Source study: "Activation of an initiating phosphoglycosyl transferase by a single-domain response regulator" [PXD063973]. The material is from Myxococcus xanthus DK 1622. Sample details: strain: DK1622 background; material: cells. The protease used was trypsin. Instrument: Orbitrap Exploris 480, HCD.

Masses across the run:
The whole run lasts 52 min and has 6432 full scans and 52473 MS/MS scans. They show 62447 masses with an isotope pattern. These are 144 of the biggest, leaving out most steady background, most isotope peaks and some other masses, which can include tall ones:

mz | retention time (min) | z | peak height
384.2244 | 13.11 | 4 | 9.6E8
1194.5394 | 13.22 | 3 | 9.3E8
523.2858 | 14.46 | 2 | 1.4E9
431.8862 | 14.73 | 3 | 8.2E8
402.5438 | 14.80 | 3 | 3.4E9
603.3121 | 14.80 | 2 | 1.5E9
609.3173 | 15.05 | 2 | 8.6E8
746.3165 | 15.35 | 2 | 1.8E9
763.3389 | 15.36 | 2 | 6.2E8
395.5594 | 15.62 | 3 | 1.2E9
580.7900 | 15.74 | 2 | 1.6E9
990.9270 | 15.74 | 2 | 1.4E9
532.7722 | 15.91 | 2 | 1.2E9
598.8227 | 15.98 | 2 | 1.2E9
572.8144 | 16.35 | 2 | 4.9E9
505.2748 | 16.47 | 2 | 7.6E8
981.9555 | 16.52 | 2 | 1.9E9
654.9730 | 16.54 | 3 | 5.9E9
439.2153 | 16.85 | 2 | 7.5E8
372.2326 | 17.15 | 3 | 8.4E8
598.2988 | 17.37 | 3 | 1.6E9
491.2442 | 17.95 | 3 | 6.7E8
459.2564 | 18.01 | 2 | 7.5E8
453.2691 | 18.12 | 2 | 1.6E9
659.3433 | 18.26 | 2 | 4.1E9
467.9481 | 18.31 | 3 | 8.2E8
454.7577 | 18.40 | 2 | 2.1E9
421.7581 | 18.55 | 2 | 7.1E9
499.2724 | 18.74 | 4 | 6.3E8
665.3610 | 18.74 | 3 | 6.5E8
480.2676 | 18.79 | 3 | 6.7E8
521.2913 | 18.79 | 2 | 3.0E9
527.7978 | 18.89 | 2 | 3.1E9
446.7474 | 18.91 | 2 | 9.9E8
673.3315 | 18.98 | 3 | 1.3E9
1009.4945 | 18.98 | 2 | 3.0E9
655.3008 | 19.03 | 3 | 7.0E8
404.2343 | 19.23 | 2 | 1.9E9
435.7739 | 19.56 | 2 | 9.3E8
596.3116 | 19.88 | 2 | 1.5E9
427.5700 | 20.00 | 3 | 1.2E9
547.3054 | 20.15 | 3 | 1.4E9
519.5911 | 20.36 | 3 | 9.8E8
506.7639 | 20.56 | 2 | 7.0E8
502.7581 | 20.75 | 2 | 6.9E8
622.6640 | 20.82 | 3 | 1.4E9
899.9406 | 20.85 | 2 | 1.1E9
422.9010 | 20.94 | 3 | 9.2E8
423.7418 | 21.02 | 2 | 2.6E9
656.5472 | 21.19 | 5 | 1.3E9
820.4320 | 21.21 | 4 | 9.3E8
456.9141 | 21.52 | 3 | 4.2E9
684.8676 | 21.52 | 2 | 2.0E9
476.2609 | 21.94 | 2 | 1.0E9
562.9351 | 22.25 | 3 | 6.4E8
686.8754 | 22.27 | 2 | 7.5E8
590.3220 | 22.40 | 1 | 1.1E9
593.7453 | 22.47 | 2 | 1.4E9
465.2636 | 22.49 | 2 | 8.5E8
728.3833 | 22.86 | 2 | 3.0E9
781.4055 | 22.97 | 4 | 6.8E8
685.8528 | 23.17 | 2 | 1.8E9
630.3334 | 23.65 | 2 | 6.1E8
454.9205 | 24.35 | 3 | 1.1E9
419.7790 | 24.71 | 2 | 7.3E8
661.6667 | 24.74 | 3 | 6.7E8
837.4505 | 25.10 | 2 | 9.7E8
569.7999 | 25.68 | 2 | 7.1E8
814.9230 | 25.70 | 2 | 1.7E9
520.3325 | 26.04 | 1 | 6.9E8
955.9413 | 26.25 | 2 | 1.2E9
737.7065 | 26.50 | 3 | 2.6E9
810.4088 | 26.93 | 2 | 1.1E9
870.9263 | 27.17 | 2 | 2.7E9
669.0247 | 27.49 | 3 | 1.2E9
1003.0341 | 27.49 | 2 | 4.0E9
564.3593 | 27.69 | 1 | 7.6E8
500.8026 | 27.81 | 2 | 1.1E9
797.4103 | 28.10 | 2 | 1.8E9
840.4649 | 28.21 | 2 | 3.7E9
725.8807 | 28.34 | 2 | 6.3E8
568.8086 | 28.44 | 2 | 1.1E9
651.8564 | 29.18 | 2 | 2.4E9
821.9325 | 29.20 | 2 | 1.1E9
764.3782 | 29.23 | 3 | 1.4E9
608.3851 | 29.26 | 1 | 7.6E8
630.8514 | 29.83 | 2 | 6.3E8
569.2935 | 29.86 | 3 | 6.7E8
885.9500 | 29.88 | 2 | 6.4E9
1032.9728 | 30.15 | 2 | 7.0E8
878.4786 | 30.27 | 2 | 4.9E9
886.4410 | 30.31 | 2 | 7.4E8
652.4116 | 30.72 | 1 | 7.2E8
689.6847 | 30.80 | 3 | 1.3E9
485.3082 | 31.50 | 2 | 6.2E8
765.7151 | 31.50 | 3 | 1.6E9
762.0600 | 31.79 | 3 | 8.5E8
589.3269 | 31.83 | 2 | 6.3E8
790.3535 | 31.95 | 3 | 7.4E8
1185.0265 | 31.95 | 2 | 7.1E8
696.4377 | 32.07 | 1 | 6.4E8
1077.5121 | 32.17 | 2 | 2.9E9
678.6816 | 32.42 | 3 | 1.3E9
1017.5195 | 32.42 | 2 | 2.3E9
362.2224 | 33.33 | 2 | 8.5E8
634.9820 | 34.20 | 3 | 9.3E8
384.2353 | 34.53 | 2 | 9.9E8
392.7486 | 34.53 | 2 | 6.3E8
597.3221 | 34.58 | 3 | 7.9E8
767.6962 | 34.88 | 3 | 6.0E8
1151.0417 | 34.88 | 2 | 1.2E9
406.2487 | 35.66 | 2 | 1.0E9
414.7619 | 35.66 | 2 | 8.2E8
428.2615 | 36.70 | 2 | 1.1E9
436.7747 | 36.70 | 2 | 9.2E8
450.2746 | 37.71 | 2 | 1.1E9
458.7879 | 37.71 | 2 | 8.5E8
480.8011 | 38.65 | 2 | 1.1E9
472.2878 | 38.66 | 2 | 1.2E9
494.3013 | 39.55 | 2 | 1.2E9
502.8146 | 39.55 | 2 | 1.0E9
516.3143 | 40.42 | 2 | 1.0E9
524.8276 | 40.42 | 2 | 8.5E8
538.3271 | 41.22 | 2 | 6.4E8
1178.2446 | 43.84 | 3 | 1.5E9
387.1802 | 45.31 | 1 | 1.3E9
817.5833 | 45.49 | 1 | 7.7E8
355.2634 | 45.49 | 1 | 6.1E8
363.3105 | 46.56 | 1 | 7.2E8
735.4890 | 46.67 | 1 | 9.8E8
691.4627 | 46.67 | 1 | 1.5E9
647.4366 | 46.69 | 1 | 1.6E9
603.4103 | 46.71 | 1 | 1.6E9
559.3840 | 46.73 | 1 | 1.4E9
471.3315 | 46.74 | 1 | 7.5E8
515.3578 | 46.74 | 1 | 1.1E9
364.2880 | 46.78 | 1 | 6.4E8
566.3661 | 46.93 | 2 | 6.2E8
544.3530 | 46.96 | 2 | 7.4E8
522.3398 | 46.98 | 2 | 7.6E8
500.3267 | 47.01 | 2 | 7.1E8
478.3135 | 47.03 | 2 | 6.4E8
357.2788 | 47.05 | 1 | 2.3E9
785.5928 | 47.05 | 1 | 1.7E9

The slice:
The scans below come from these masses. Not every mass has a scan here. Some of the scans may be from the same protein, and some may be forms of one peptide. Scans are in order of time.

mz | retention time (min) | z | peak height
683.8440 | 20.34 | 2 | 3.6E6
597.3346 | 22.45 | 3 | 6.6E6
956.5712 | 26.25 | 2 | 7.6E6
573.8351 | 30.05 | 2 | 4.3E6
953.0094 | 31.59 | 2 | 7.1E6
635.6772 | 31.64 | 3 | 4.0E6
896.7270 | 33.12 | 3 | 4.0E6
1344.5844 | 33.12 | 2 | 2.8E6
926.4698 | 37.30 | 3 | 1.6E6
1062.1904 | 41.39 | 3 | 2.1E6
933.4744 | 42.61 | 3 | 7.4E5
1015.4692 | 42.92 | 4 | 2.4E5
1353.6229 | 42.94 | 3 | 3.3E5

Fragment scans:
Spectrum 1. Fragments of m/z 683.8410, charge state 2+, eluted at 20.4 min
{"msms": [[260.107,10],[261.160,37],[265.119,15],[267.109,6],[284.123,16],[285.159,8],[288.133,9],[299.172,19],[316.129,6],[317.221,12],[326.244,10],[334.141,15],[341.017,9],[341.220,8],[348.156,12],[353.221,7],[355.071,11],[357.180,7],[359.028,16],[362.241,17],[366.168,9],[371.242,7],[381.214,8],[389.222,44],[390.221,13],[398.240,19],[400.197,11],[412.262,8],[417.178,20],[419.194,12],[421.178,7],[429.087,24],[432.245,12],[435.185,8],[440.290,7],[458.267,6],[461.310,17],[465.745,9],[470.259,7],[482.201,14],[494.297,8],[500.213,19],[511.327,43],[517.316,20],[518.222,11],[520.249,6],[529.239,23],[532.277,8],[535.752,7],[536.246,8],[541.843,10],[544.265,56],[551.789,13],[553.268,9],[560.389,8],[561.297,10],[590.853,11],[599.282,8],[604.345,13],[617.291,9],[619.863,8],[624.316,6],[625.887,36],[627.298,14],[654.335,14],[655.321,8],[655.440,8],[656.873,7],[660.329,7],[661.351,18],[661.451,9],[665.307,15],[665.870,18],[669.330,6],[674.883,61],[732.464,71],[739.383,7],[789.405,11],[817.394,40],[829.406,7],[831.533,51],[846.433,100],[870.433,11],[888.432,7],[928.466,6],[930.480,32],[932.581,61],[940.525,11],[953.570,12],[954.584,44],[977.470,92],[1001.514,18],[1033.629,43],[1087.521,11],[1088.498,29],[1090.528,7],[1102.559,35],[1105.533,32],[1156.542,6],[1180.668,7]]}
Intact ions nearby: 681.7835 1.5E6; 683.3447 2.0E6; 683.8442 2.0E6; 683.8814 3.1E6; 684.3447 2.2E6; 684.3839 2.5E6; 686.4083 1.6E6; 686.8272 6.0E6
Best match: TYTALYNDLHR
Probability correct: 90%
Protein: Oxygen-dependent FAD-linked oxidoreductase (MXAN_6144, Q1CZ98)
Explained peaks: {"y6": 817.394, "y9": 1102.559, "y7": 930.480, "y8": 1001.514, "b2": 265.119, "y5": 654.335, "y9^2": 551.789, "b4-18": 419.194, "b3-18": 348.156, "y6-18^2": 400.197, "b3": 366.168, "y7^2": 465.745, "b5-18": 532.277, "y10-18^2": 624.316}
Apparently also in the isolation window: EGFTTVATVVSKK (2+), giving b3 334.141, y3 362.241, y4 461.310, y7 732.464, y8 831.533, y9 932.581, y10 1033.629

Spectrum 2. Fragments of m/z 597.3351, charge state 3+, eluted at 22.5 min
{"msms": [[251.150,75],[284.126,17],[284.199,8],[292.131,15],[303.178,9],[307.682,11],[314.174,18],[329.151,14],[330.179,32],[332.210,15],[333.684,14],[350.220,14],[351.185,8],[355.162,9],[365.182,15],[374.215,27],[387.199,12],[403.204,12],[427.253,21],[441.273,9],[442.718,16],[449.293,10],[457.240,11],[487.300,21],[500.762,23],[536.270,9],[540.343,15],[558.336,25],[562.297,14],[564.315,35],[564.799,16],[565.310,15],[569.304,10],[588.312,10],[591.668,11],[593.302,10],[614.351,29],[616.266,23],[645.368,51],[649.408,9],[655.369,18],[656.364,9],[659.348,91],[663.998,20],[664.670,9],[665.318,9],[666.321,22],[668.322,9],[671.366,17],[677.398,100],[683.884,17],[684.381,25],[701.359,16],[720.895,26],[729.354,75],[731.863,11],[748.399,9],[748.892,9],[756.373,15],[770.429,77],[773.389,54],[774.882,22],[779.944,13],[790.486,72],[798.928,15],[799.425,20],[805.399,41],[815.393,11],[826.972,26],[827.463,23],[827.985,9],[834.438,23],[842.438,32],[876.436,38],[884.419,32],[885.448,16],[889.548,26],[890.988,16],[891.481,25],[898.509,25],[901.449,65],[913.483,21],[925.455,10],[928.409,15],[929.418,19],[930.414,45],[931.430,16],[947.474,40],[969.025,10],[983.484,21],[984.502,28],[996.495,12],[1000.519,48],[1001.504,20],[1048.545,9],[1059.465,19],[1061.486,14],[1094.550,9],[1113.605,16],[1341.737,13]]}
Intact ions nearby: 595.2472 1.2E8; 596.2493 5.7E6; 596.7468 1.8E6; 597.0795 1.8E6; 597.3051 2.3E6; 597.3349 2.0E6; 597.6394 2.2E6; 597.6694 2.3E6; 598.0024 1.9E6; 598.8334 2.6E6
Best match: HIVVDLIVQNPSKDGR
Probability correct: 99%
Protein: Aspartokinase (MXAN_3466, Q1D6R0)
Explained peaks: {"b6": 677.398, "y6": 659.348, "y14^2": 770.429, "b2": 251.150, "b7": 790.486, "y8": 901.449, "y7": 773.389, "y9": 1000.519, "b5": 564.315, "y8-17": 884.419, "y6^2": 330.179, "y15^2": 826.972, "b8": 889.548, "y13^2": 720.895, "y9^2": 500.762, "internal-IVVD": 427.253, "y9-17": 983.484, "internal-VVD": 314.174, "y12^2": 671.366, "y10": 1113.605, "y8-17^2": 442.718, "y7-17": 756.373, "b3-18": 332.210, "y5": 562.297, "b3": 350.220, "b14^2": 779.944, "y7^2": 387.199, "prec-17^3": 591.668, "b4": 449.293, "internal-VDLI": 441.273, "a6": 649.408}
Apparently also in the isolation window: SREENLLAAC[Carbamidomethyl]SALAQR (3+), giving y2 303.178, y3 374.215, y4 487.300, y5 558.336, b5 616.266, y6 645.368, b6 729.354, y7 805.399, b7 842.438, y8 876.436, y9 947.474

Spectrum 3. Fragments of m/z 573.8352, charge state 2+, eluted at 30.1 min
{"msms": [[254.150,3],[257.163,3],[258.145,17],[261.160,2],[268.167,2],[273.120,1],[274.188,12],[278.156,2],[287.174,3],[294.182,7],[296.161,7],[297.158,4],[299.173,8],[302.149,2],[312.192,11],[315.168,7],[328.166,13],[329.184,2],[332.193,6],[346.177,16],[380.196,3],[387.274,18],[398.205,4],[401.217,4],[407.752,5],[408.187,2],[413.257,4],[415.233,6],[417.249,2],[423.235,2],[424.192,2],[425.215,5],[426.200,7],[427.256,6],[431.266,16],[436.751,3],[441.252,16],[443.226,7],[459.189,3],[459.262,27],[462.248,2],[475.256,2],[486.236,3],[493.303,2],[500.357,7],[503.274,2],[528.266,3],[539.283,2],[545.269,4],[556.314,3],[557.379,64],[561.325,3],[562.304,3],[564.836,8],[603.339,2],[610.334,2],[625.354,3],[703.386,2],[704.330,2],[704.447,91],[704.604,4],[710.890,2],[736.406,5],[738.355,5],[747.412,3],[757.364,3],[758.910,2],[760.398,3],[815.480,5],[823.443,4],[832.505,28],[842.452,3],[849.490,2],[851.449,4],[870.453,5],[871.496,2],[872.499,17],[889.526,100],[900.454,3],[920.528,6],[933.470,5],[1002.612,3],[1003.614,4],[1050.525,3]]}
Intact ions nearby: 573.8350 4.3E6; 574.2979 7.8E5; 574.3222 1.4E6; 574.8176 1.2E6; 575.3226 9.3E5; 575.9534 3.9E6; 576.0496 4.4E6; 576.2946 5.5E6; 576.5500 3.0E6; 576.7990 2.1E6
Best match: SGLGQFGIIVR
Probability correct: 99%
Protein: Oxygen-dependent FAD-linked oxidoreductase (MXAN_6144, Q1CZ98)
Explained peaks: {"y8": 889.526, "y6": 704.447, "y5": 557.379, "y7": 832.505, "y3": 387.274, "y8-17": 872.499, "b3": 258.145, "internal-FGII": 431.266, "y2": 274.188, "prec-18^2": 564.836, "internal-LGQ": 299.173, "b4": 315.168, "y4": 500.357, "b5": 443.226, "b5-17": 426.200, "a5": 415.233, "y7-17": 815.480, "b5-18": 425.215, "b4-18": 297.158, "a4": 287.174, "b8": 760.398, "y8-17^2": 436.751, "y2-17": 257.163, "y9": 1002.612}

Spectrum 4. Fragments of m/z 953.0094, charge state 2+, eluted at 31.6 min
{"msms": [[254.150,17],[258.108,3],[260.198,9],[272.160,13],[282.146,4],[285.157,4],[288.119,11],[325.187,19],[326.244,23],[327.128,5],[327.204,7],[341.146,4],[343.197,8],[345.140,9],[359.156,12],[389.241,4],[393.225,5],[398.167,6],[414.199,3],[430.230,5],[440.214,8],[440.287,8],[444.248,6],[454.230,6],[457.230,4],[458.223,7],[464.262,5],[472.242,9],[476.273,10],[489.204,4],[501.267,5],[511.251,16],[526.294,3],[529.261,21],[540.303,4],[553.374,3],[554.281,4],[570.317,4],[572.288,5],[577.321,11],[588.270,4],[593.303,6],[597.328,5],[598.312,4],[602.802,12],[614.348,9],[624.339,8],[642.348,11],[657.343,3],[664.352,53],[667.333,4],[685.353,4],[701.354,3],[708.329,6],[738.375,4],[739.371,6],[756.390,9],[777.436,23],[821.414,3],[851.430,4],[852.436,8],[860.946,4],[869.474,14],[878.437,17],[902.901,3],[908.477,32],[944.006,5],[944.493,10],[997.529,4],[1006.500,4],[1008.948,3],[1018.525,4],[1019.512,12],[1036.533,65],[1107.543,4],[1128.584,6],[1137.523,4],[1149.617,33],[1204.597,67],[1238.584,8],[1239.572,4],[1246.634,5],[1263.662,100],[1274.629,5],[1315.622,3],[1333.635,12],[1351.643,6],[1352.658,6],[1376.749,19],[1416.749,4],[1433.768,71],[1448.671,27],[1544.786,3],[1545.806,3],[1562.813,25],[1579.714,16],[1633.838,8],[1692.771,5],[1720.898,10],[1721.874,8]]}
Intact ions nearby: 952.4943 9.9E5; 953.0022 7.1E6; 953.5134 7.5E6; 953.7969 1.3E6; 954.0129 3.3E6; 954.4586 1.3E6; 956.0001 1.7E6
Best match: ALSAEGINIQMISTSEIK
Probability correct: 90%
Protein: Aspartokinase (MXAN_3466, Q1D6R0)
Explained peaks: {"y11": 1263.662, "y13": 1433.768, "y9": 1036.533, "y6": 664.352, "y10": 1149.617, "y8": 908.477, "y14": 1562.813, "y7": 777.436, "b6": 529.261, "b4-18": 325.187, "y12": 1376.749, "b3-18": 254.150, "b6-18": 511.251, "b9": 869.474, "b3": 272.160, "y9-17": 1019.512, "internal-SAE": 288.119, "y5": 577.321, "b7": 642.348, "y4": 476.273, "y16": 1720.898, "prec-17^2": 944.493, "b5": 472.242, "a7": 614.348, "y2": 260.198, "internal-SAEG": 345.140, "b8": 756.390, "b4": 343.197, "b9-17": 852.436, "b7-18": 624.339, "y15": 1633.838, "b8-17": 739.371, "b5-18": 454.230, "b11": 1128.584, "a5": 444.248, "y11-17": 1246.634, "prec-18^2": 944.006, "a6": 501.267, "y13-17": 1416.749, "y9-18": 1018.525, "b8-18": 738.375, "y16^2": 860.946, "internal-GIN": 285.157, "b10": 997.529, "y3": 389.241, "y14-17": 1545.806, "internal-AEG": 258.108, "y14-18": 1544.786, "internal-EGIN": 414.199}
Apparently also in the isolation window: VLLMDEPTQGLDEAAFR (2+), giving b3 326.244, y3 393.225, y4 464.262, y5 593.303, b6 701.354, y6 708.329, y7 821.414, y8 878.437, y9 1006.500, y10 1107.543, y11 1204.597, y12 1333.635, y13 1448.671, y14 1579.714

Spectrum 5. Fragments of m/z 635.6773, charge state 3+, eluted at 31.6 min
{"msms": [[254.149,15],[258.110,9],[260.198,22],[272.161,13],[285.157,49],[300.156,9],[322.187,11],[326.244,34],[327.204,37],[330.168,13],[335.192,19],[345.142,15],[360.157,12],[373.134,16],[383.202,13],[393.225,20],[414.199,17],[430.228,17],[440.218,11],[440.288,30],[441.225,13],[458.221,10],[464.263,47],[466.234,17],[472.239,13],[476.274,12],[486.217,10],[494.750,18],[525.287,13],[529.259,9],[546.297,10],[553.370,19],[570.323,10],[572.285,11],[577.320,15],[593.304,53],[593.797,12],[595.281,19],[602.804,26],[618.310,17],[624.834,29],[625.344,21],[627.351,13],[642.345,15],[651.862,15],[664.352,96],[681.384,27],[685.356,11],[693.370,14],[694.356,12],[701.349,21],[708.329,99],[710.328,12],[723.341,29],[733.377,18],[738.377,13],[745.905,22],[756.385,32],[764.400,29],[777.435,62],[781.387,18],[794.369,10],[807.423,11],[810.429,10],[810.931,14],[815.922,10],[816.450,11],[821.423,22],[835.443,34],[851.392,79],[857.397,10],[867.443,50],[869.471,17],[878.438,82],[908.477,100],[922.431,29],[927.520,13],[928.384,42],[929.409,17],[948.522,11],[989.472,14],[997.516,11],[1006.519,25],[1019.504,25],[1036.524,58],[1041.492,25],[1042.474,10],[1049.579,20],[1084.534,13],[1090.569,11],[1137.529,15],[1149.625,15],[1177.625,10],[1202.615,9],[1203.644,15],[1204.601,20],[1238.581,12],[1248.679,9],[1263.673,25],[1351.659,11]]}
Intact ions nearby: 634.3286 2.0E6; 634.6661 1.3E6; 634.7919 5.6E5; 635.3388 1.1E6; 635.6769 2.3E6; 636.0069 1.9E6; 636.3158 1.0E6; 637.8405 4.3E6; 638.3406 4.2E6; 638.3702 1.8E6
Same neutral mass as scan 4, at another charge and at about the same time. Recurring here: that scan's y4, y5, y6, y7, y8, y9, y10 and y11.
Best match: ALSAEGINIQMISTSEIK
Probability correct: 90%
Protein: Aspartokinase (MXAN_3466, Q1D6R0)
Explained peaks: {"y8": 908.477, "y6": 664.352, "y7": 777.435, "y9": 1036.524, "b8": 756.385, "y9-17": 1019.504, "y11": 1263.673, "y2": 260.198, "b9": 869.471, "y10": 1149.625, "b7": 642.345, "b3-18": 254.149, "internal-SAEG": 345.142, "y5": 577.320, "b5": 472.239, "b3": 272.161, "internal-SEI": 330.168, "b8-18": 738.377, "y4": 476.274, "b10": 997.516, "internal-AEG": 258.110, "internal-EGI": 300.156, "b6": 529.259}
Apparently also in the isolation window: AVNEEIAQTLAAFDQKR (3+), giving b3 285.157, b4 414.199, y4 546.297, y5 693.370, y6 764.400, y7 835.443, y8 948.522, y9 1049.579, y10 1177.625

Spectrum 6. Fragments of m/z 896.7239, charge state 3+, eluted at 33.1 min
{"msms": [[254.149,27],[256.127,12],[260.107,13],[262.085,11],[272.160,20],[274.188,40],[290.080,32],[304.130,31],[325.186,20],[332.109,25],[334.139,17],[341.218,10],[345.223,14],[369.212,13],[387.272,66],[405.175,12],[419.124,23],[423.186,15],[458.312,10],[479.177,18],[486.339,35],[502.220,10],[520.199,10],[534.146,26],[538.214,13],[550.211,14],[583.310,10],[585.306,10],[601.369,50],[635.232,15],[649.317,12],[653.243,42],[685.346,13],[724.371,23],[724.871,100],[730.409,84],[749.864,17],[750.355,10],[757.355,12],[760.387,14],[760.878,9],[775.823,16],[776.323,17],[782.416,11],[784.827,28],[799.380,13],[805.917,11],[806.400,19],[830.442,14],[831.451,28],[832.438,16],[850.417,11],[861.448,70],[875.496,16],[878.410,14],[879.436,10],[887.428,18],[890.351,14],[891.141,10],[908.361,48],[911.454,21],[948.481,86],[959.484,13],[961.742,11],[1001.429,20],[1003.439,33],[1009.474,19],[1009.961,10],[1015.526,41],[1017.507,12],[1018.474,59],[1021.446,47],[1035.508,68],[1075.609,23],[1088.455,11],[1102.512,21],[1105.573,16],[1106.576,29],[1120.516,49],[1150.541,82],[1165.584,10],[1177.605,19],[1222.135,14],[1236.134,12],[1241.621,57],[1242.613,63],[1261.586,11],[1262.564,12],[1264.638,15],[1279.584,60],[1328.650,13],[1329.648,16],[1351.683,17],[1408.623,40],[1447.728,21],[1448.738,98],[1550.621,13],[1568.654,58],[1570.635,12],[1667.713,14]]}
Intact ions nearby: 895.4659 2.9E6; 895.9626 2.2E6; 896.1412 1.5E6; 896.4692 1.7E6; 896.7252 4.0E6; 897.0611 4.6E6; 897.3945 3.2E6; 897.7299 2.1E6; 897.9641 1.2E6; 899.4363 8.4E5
Best match: SSFTDDPGTLVC[Carbamidomethyl]EEDSSMEDVLVR
Probability correct: 99%
Protein: Aspartokinase (MXAN_3466, Q1D6R0)
Explained peaks: {"y8": 948.481, "y6": 730.409, "y10": 1150.541, "y7": 861.448, "y9": 1035.508, "y3": 387.272, "y11": 1279.584, "y18^2": 1018.474, "y13": 1568.654, "y5": 601.369, "b11": 1120.516, "b9": 908.361, "b10": 1021.446, "b6": 653.243, "y2": 274.188, "y12": 1408.623, "y4": 486.339, "b10-18": 1003.439, "internal-C[Carbamidomethyl]E": 290.080, "b3-18": 304.130, "y13^2": 784.827, "internal-C[Carbamidomethyl]EED": 534.146, "internal-TDD": 332.109, "internal-C[Carbamidomethyl]EE": 419.124, "b11-18": 1102.512, "internal-FTDD": 479.177, "y13-17^2": 776.323, "y13-18^2": 775.823, "b6-18": 635.232, "b4": 423.186, "y14": 1667.713, "b9-18": 890.351, "internal-PGTL": 369.212, "internal-VC[Carbamidomethyl]": 260.107, "b5": 538.214, "y9-18": 1017.507, "y11-17": 1262.564, "internal-PGT": 256.127, "b4-18": 405.175, "internal-C[Carbamidomethyl]E-28": 262.085, "y18-17^2": 1009.961, "b5-18": 520.199}
Apparently also in the isolation window: LASAPSSAFQGEWLLGR (2+), giving b3 272.160, y3 345.223, y4 458.312, b8 685.346, y9 1105.573, y13 1447.728

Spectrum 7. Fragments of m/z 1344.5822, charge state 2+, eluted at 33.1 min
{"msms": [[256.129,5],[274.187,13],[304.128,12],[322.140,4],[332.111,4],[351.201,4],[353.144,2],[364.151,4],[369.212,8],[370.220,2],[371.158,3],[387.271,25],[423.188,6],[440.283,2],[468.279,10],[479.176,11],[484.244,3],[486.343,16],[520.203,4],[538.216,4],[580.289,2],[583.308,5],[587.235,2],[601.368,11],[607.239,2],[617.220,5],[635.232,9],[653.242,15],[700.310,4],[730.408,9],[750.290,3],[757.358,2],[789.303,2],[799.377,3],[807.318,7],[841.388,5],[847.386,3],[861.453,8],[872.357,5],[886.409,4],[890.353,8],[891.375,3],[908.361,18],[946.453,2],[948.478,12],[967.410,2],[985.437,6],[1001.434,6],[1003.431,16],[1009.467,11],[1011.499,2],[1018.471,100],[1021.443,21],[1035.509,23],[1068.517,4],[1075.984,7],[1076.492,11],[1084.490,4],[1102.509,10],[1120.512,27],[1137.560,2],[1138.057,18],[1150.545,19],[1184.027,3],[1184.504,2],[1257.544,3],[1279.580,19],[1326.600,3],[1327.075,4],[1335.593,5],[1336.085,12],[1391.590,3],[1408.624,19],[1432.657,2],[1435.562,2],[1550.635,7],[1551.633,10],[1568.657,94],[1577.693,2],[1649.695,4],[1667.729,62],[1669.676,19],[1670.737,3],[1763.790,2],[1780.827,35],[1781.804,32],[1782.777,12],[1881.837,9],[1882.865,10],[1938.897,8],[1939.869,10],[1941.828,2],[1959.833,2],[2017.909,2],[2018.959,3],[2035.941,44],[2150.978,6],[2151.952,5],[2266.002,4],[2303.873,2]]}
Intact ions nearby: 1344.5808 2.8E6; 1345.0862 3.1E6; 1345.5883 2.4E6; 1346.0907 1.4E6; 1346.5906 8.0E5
The same neutral mass as scan 6, at another charge and at about the same time. The peaks in common include that scan's y8, y9, y10, y11, y12, y13, y14 and y18^2.
Best match: SSFTDDPGTLVC[Carbamidomethyl]EEDSSMEDVLVR
Probability correct: 99%
Protein: Aspartokinase (MXAN_3466, Q1D6R0)
Explained peaks: {"y18^2": 1018.471, "y13": 1568.657, "y14": 1667.729, "y18": 2035.941, "y15": 1780.827, "b11": 1120.512, "y3": 387.271, "y9": 1035.509, "b10": 1021.443, "y12": 1408.624, "y11": 1279.580, "y10": 1150.545, "b9": 908.361, "y4": 486.343, "b10-18": 1003.431, "b6": 653.242, "y2": 274.187, "b3-18": 304.128, "y8": 948.478, "prec-17^2": 1336.085, "y19^2 M+1": 1076.492, "y5": 601.368, "internal-FTDD": 479.176, "y18-18^2": 1009.467, "b11-18": 1102.509, "y13-17": 1551.633, "internal-PGTLV": 468.279, "b6-18": 635.232, "y6": 730.408, "y16": 1881.837, "b9-18": 890.353, "y7": 861.453, "y17": 1938.897, "internal-PGTL": 369.212, "y19^2": 1075.984, "b8": 807.318, "y13-18": 1550.635, "b4": 423.188, "y19": 2150.978, "internal-PGT": 256.129, "prec-18^2": 1335.593, "b5": 538.216, "y14-18": 1649.695, "y20": 2266.002, "b3": 322.140, "internal-TDD": 332.111, "internal-FTD": 364.151, "b5-18": 520.203, "b13-18": 1391.590, "b7": 750.290, "y22^2": 1257.544, "y21^2": 1184.027, "internal-DPGT": 371.158, "y18-18": 2017.909, "b8-18": 789.303, "y15-17": 1763.790}

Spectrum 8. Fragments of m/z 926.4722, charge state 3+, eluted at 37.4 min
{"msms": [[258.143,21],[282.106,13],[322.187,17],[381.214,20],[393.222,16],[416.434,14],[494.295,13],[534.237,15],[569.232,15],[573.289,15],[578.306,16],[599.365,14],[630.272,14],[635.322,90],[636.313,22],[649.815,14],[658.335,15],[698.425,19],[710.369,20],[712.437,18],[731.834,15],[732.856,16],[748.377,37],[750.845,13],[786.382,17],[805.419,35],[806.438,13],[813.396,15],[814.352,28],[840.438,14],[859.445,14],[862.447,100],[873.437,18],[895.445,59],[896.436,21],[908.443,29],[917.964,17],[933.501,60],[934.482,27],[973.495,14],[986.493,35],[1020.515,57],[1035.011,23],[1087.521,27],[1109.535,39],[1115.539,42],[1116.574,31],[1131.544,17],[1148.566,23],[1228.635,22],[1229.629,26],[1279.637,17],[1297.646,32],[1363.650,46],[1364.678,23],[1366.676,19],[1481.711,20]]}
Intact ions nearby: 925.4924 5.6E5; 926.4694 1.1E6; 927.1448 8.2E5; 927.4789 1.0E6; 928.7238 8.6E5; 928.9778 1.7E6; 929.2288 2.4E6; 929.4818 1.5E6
Best match: SPPVLTDYIELSVGGTQSAGGIGGQAFR
Probability correct: 99%
Protein: Oxygen-dependent FAD-linked oxidoreductase (MXAN_6144, Q1CZ98)
Explained peaks: {"y9": 862.447, "y6": 635.322, "y10": 933.501, "y11": 1020.515, "y15": 1363.650, "b10": 1115.539, "y8": 805.419, "b12-18": 1297.646, "b11 M+1": 1229.629, "y12": 1148.566, "b11": 1228.635, "y19^2": 896.436, "b4": 381.214, "b7": 710.369, "b8": 873.437, "y2": 322.187, "y12-17": 1131.544, "y3": 393.222, "y5": 578.306, "b5": 494.295}

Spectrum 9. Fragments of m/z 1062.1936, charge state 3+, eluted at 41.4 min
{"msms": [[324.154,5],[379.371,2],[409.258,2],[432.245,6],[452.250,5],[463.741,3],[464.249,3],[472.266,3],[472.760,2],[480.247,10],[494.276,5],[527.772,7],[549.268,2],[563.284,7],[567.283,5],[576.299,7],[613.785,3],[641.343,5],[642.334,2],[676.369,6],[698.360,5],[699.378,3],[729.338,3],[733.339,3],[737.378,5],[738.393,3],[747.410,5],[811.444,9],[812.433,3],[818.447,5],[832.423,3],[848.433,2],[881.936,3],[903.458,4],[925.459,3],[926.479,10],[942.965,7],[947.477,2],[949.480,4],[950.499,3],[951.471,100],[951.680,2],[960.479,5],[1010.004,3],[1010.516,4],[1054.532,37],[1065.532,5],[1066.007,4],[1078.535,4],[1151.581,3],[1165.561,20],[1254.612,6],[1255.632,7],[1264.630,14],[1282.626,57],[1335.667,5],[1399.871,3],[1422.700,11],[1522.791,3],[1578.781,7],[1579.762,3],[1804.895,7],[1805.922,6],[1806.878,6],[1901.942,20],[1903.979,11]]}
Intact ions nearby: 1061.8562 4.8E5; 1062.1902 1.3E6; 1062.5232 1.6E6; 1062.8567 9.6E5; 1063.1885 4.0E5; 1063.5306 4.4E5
Best match: ALHTAFGLDQPMPPEGVSAVSEMAALMGEKV picked at isotope +1
Probability correct: 99%
Protein: Aspartokinase (MXAN_3466, Q1D6R0)
Explained peaks: {"y19^2": 951.471, "b12": 1282.626, "b10": 1054.532, "y19": 1901.942, "y11": 1165.561, "y12": 1264.630, "y14": 1422.700, "b9": 926.479, "internal-PPEGV": 480.247, "b8": 811.444, "y5": 563.284, "b10^2": 527.772, "y18": 1804.895, "b11^2": 576.299, "y19-17^2": 942.965, "y16": 1578.781, "y6": 676.369, "y4": 432.245, "b25^2": 1254.612, "internal-PPE": 324.154, "b7": 698.360, "y7": 747.410, "y8": 818.447, "y13": 1335.667, "b11-18^2": 567.283, "b19^2": 960.479, "y21^2": 1065.532, "b6": 641.343, "b5": 494.276, "y10": 1078.535, "y9": 949.480, "b9^2": 463.741, "b20^2": 1010.004, "b11": 1151.581}

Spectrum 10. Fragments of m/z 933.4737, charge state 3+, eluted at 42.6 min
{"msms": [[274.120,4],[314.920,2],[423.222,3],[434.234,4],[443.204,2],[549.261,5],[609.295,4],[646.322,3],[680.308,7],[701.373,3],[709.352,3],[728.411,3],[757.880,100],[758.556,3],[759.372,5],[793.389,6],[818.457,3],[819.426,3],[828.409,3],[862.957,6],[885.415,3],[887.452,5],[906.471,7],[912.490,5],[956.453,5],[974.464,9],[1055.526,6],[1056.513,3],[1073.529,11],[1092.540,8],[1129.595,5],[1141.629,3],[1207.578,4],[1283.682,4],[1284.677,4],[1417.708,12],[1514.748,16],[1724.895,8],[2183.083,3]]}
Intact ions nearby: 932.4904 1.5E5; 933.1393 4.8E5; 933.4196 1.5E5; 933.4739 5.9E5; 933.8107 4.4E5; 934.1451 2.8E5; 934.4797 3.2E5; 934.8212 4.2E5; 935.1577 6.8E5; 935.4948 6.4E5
Best match: SWASTLEAGAVPLPPLDGELLMDTASR picked at isotope +1
Probability correct: 99%
Protein: Oxygen-dependent FAD-linked oxidoreductase (MXAN_6144, Q1CZ98)
Explained peaks: {"y14^2": 757.880, "y14": 1514.748, "y13": 1417.708, "b11": 1073.529, "b10": 974.464, "y10": 1092.540, "y16": 1724.895, "y6": 680.308, "y8": 906.471, "b11-18": 1055.526, "y7": 793.389, "y16^2": 862.957, "y5": 549.261, "y17^2": 912.490, "b10-18": 956.453, "y4": 434.234, "y11": 1207.578, "b13": 1283.682, "b13 M+1": 1284.677, "b2": 274.120, "y13^2": 709.352, "b6": 646.322, "b9-18": 885.415, "internal-PPLD": 423.222}

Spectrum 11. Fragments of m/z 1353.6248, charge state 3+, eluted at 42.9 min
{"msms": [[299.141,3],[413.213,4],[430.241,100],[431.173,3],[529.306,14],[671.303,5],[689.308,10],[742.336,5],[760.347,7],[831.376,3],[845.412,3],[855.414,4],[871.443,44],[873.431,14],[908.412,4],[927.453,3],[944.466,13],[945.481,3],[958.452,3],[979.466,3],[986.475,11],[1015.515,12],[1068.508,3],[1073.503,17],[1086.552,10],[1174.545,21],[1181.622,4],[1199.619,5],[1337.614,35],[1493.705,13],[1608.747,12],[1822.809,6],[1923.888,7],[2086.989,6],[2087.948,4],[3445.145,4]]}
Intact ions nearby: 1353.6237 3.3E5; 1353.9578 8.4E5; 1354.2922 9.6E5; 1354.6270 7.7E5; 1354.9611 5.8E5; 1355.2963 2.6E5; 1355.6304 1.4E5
Best match: GGSDTTAVALAAALNADAC[Carbamidomethyl]EIYTDVDGVYTSDPNMVPSAR
Probability correct: 90%
Protein: Aspartokinase (MXAN_3466, Q1D6R0)
Explained peaks: {"y4": 430.241, "y8": 871.443, "y12": 1337.614, "y11": 1174.545, "y10": 1073.503, "y5": 529.306, "b10": 873.431, "b11": 944.466, "y14": 1493.705, "y15": 1608.747, "b12": 1015.515, "y9": 986.475, "b13": 1086.552, "b8": 689.308, "y18": 1923.888, "b9": 760.347, "y17": 1822.809, "b8-18": 671.303, "b9-18": 742.336, "b14": 1199.619, "b14-18": 1181.622, "b10-18": 855.414, "y4-17": 413.213, "y16-18^2": 845.412}

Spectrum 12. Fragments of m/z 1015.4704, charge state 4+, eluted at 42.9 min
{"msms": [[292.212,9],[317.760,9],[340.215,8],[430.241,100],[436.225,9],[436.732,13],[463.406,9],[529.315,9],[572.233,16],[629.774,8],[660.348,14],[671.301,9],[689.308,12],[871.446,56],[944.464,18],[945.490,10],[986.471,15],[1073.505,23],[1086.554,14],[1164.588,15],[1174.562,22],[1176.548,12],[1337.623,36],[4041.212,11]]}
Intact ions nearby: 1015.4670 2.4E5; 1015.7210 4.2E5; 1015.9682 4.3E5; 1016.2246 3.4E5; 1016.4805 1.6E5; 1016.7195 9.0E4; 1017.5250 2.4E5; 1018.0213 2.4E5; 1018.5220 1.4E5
The same neutral mass as scan 11, at another charge and at about the same time. Recurring here: scan 11's b13, y4, y5, y8, y9, y10, y11 and y12.
Best match: GGSDTTAVALAAALNADAC[Carbamidomethyl]EIYTDVDGVYTSDPNMVPSAR
Probability correct: 90%
Protein: Aspartokinase (MXAN_3466, Q1D6R0)
Explained peaks: {"y4": 430.241, "y8": 871.446, "y12": 1337.623, "y10": 1073.505, "y11": 1174.562, "b11": 944.464, "b7-18": 572.233, "y9": 986.471, "b13": 1086.554, "y6": 660.348, "b8": 689.308, "y8^2": 436.225, "y5": 529.315, "b8-18": 671.301}

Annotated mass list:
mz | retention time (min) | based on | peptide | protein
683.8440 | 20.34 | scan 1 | TYTALYNDLHR | Oxygen-dependent FAD-linked oxidoreductase (Q1CZ98)
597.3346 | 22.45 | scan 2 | HIVVDLIVQNPSKDGR | Aspartokinase (Q1D6R0)
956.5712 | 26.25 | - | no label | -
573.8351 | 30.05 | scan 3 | SGLGQFGIIVR | Oxygen-dependent FAD-linked oxidoreductase (Q1CZ98)
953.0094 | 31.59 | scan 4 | ALSAEGINIQMISTSEIK | Aspartokinase (Q1D6R0)
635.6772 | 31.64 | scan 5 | ALSAEGINIQMISTSEIK | Aspartokinase (Q1D6R0)
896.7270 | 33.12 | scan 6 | SSFTDDPGTLVC[Carbamidomethyl]EEDSSMEDVLVR | Aspartokinase (Q1D6R0)
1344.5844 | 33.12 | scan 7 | SSFTDDPGTLVC[Carbamidomethyl]EEDSSMEDVLVR | Aspartokinase (Q1D6R0)
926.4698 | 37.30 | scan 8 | SPPVLTDYIELSVGGTQSAGGIGGQAFR | Oxygen-dependent FAD-linked oxidoreductase (Q1CZ98)
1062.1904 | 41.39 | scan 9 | ALHTAFGLDQPMPPEGVSAVSEMAALMGEKV picked at isotope +1 | Aspartokinase (Q1D6R0)
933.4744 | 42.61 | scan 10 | SWASTLEAGAVPLPPLDGELLMDTASR picked at isotope +1 | Oxygen-dependent FAD-linked oxidoreductase (Q1CZ98)
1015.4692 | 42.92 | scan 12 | GGSDTTAVALAAALNADAC[Carbamidomethyl]EIYTDVDGVYTSDPNMVPSAR | Aspartokinase (Q1D6R0)
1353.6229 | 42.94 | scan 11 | GGSDTTAVALAAALNADAC[Carbamidomethyl]EIYTDVDGVYTSDPNMVPSAR | Aspartokinase (Q1D6R0)

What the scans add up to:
- Scans 1, 3, 8 and 10: 4 peptides of Oxygen-dependent FAD-linked oxidoreductase (MXAN_6144, Q1CZ98). These scans cover residues 27-53, 155-182, 219-229 and 243-253 of its 482 residues.
- Scans 2, 4, 5, 6, 7, 9, 11 and 12: 5 peptides of Aspartokinase (MXAN_3466, Q1D6R0). These scans cover residues 151-190, 230-253, 287-302, 362-379 and 395-425 of its 425 residues.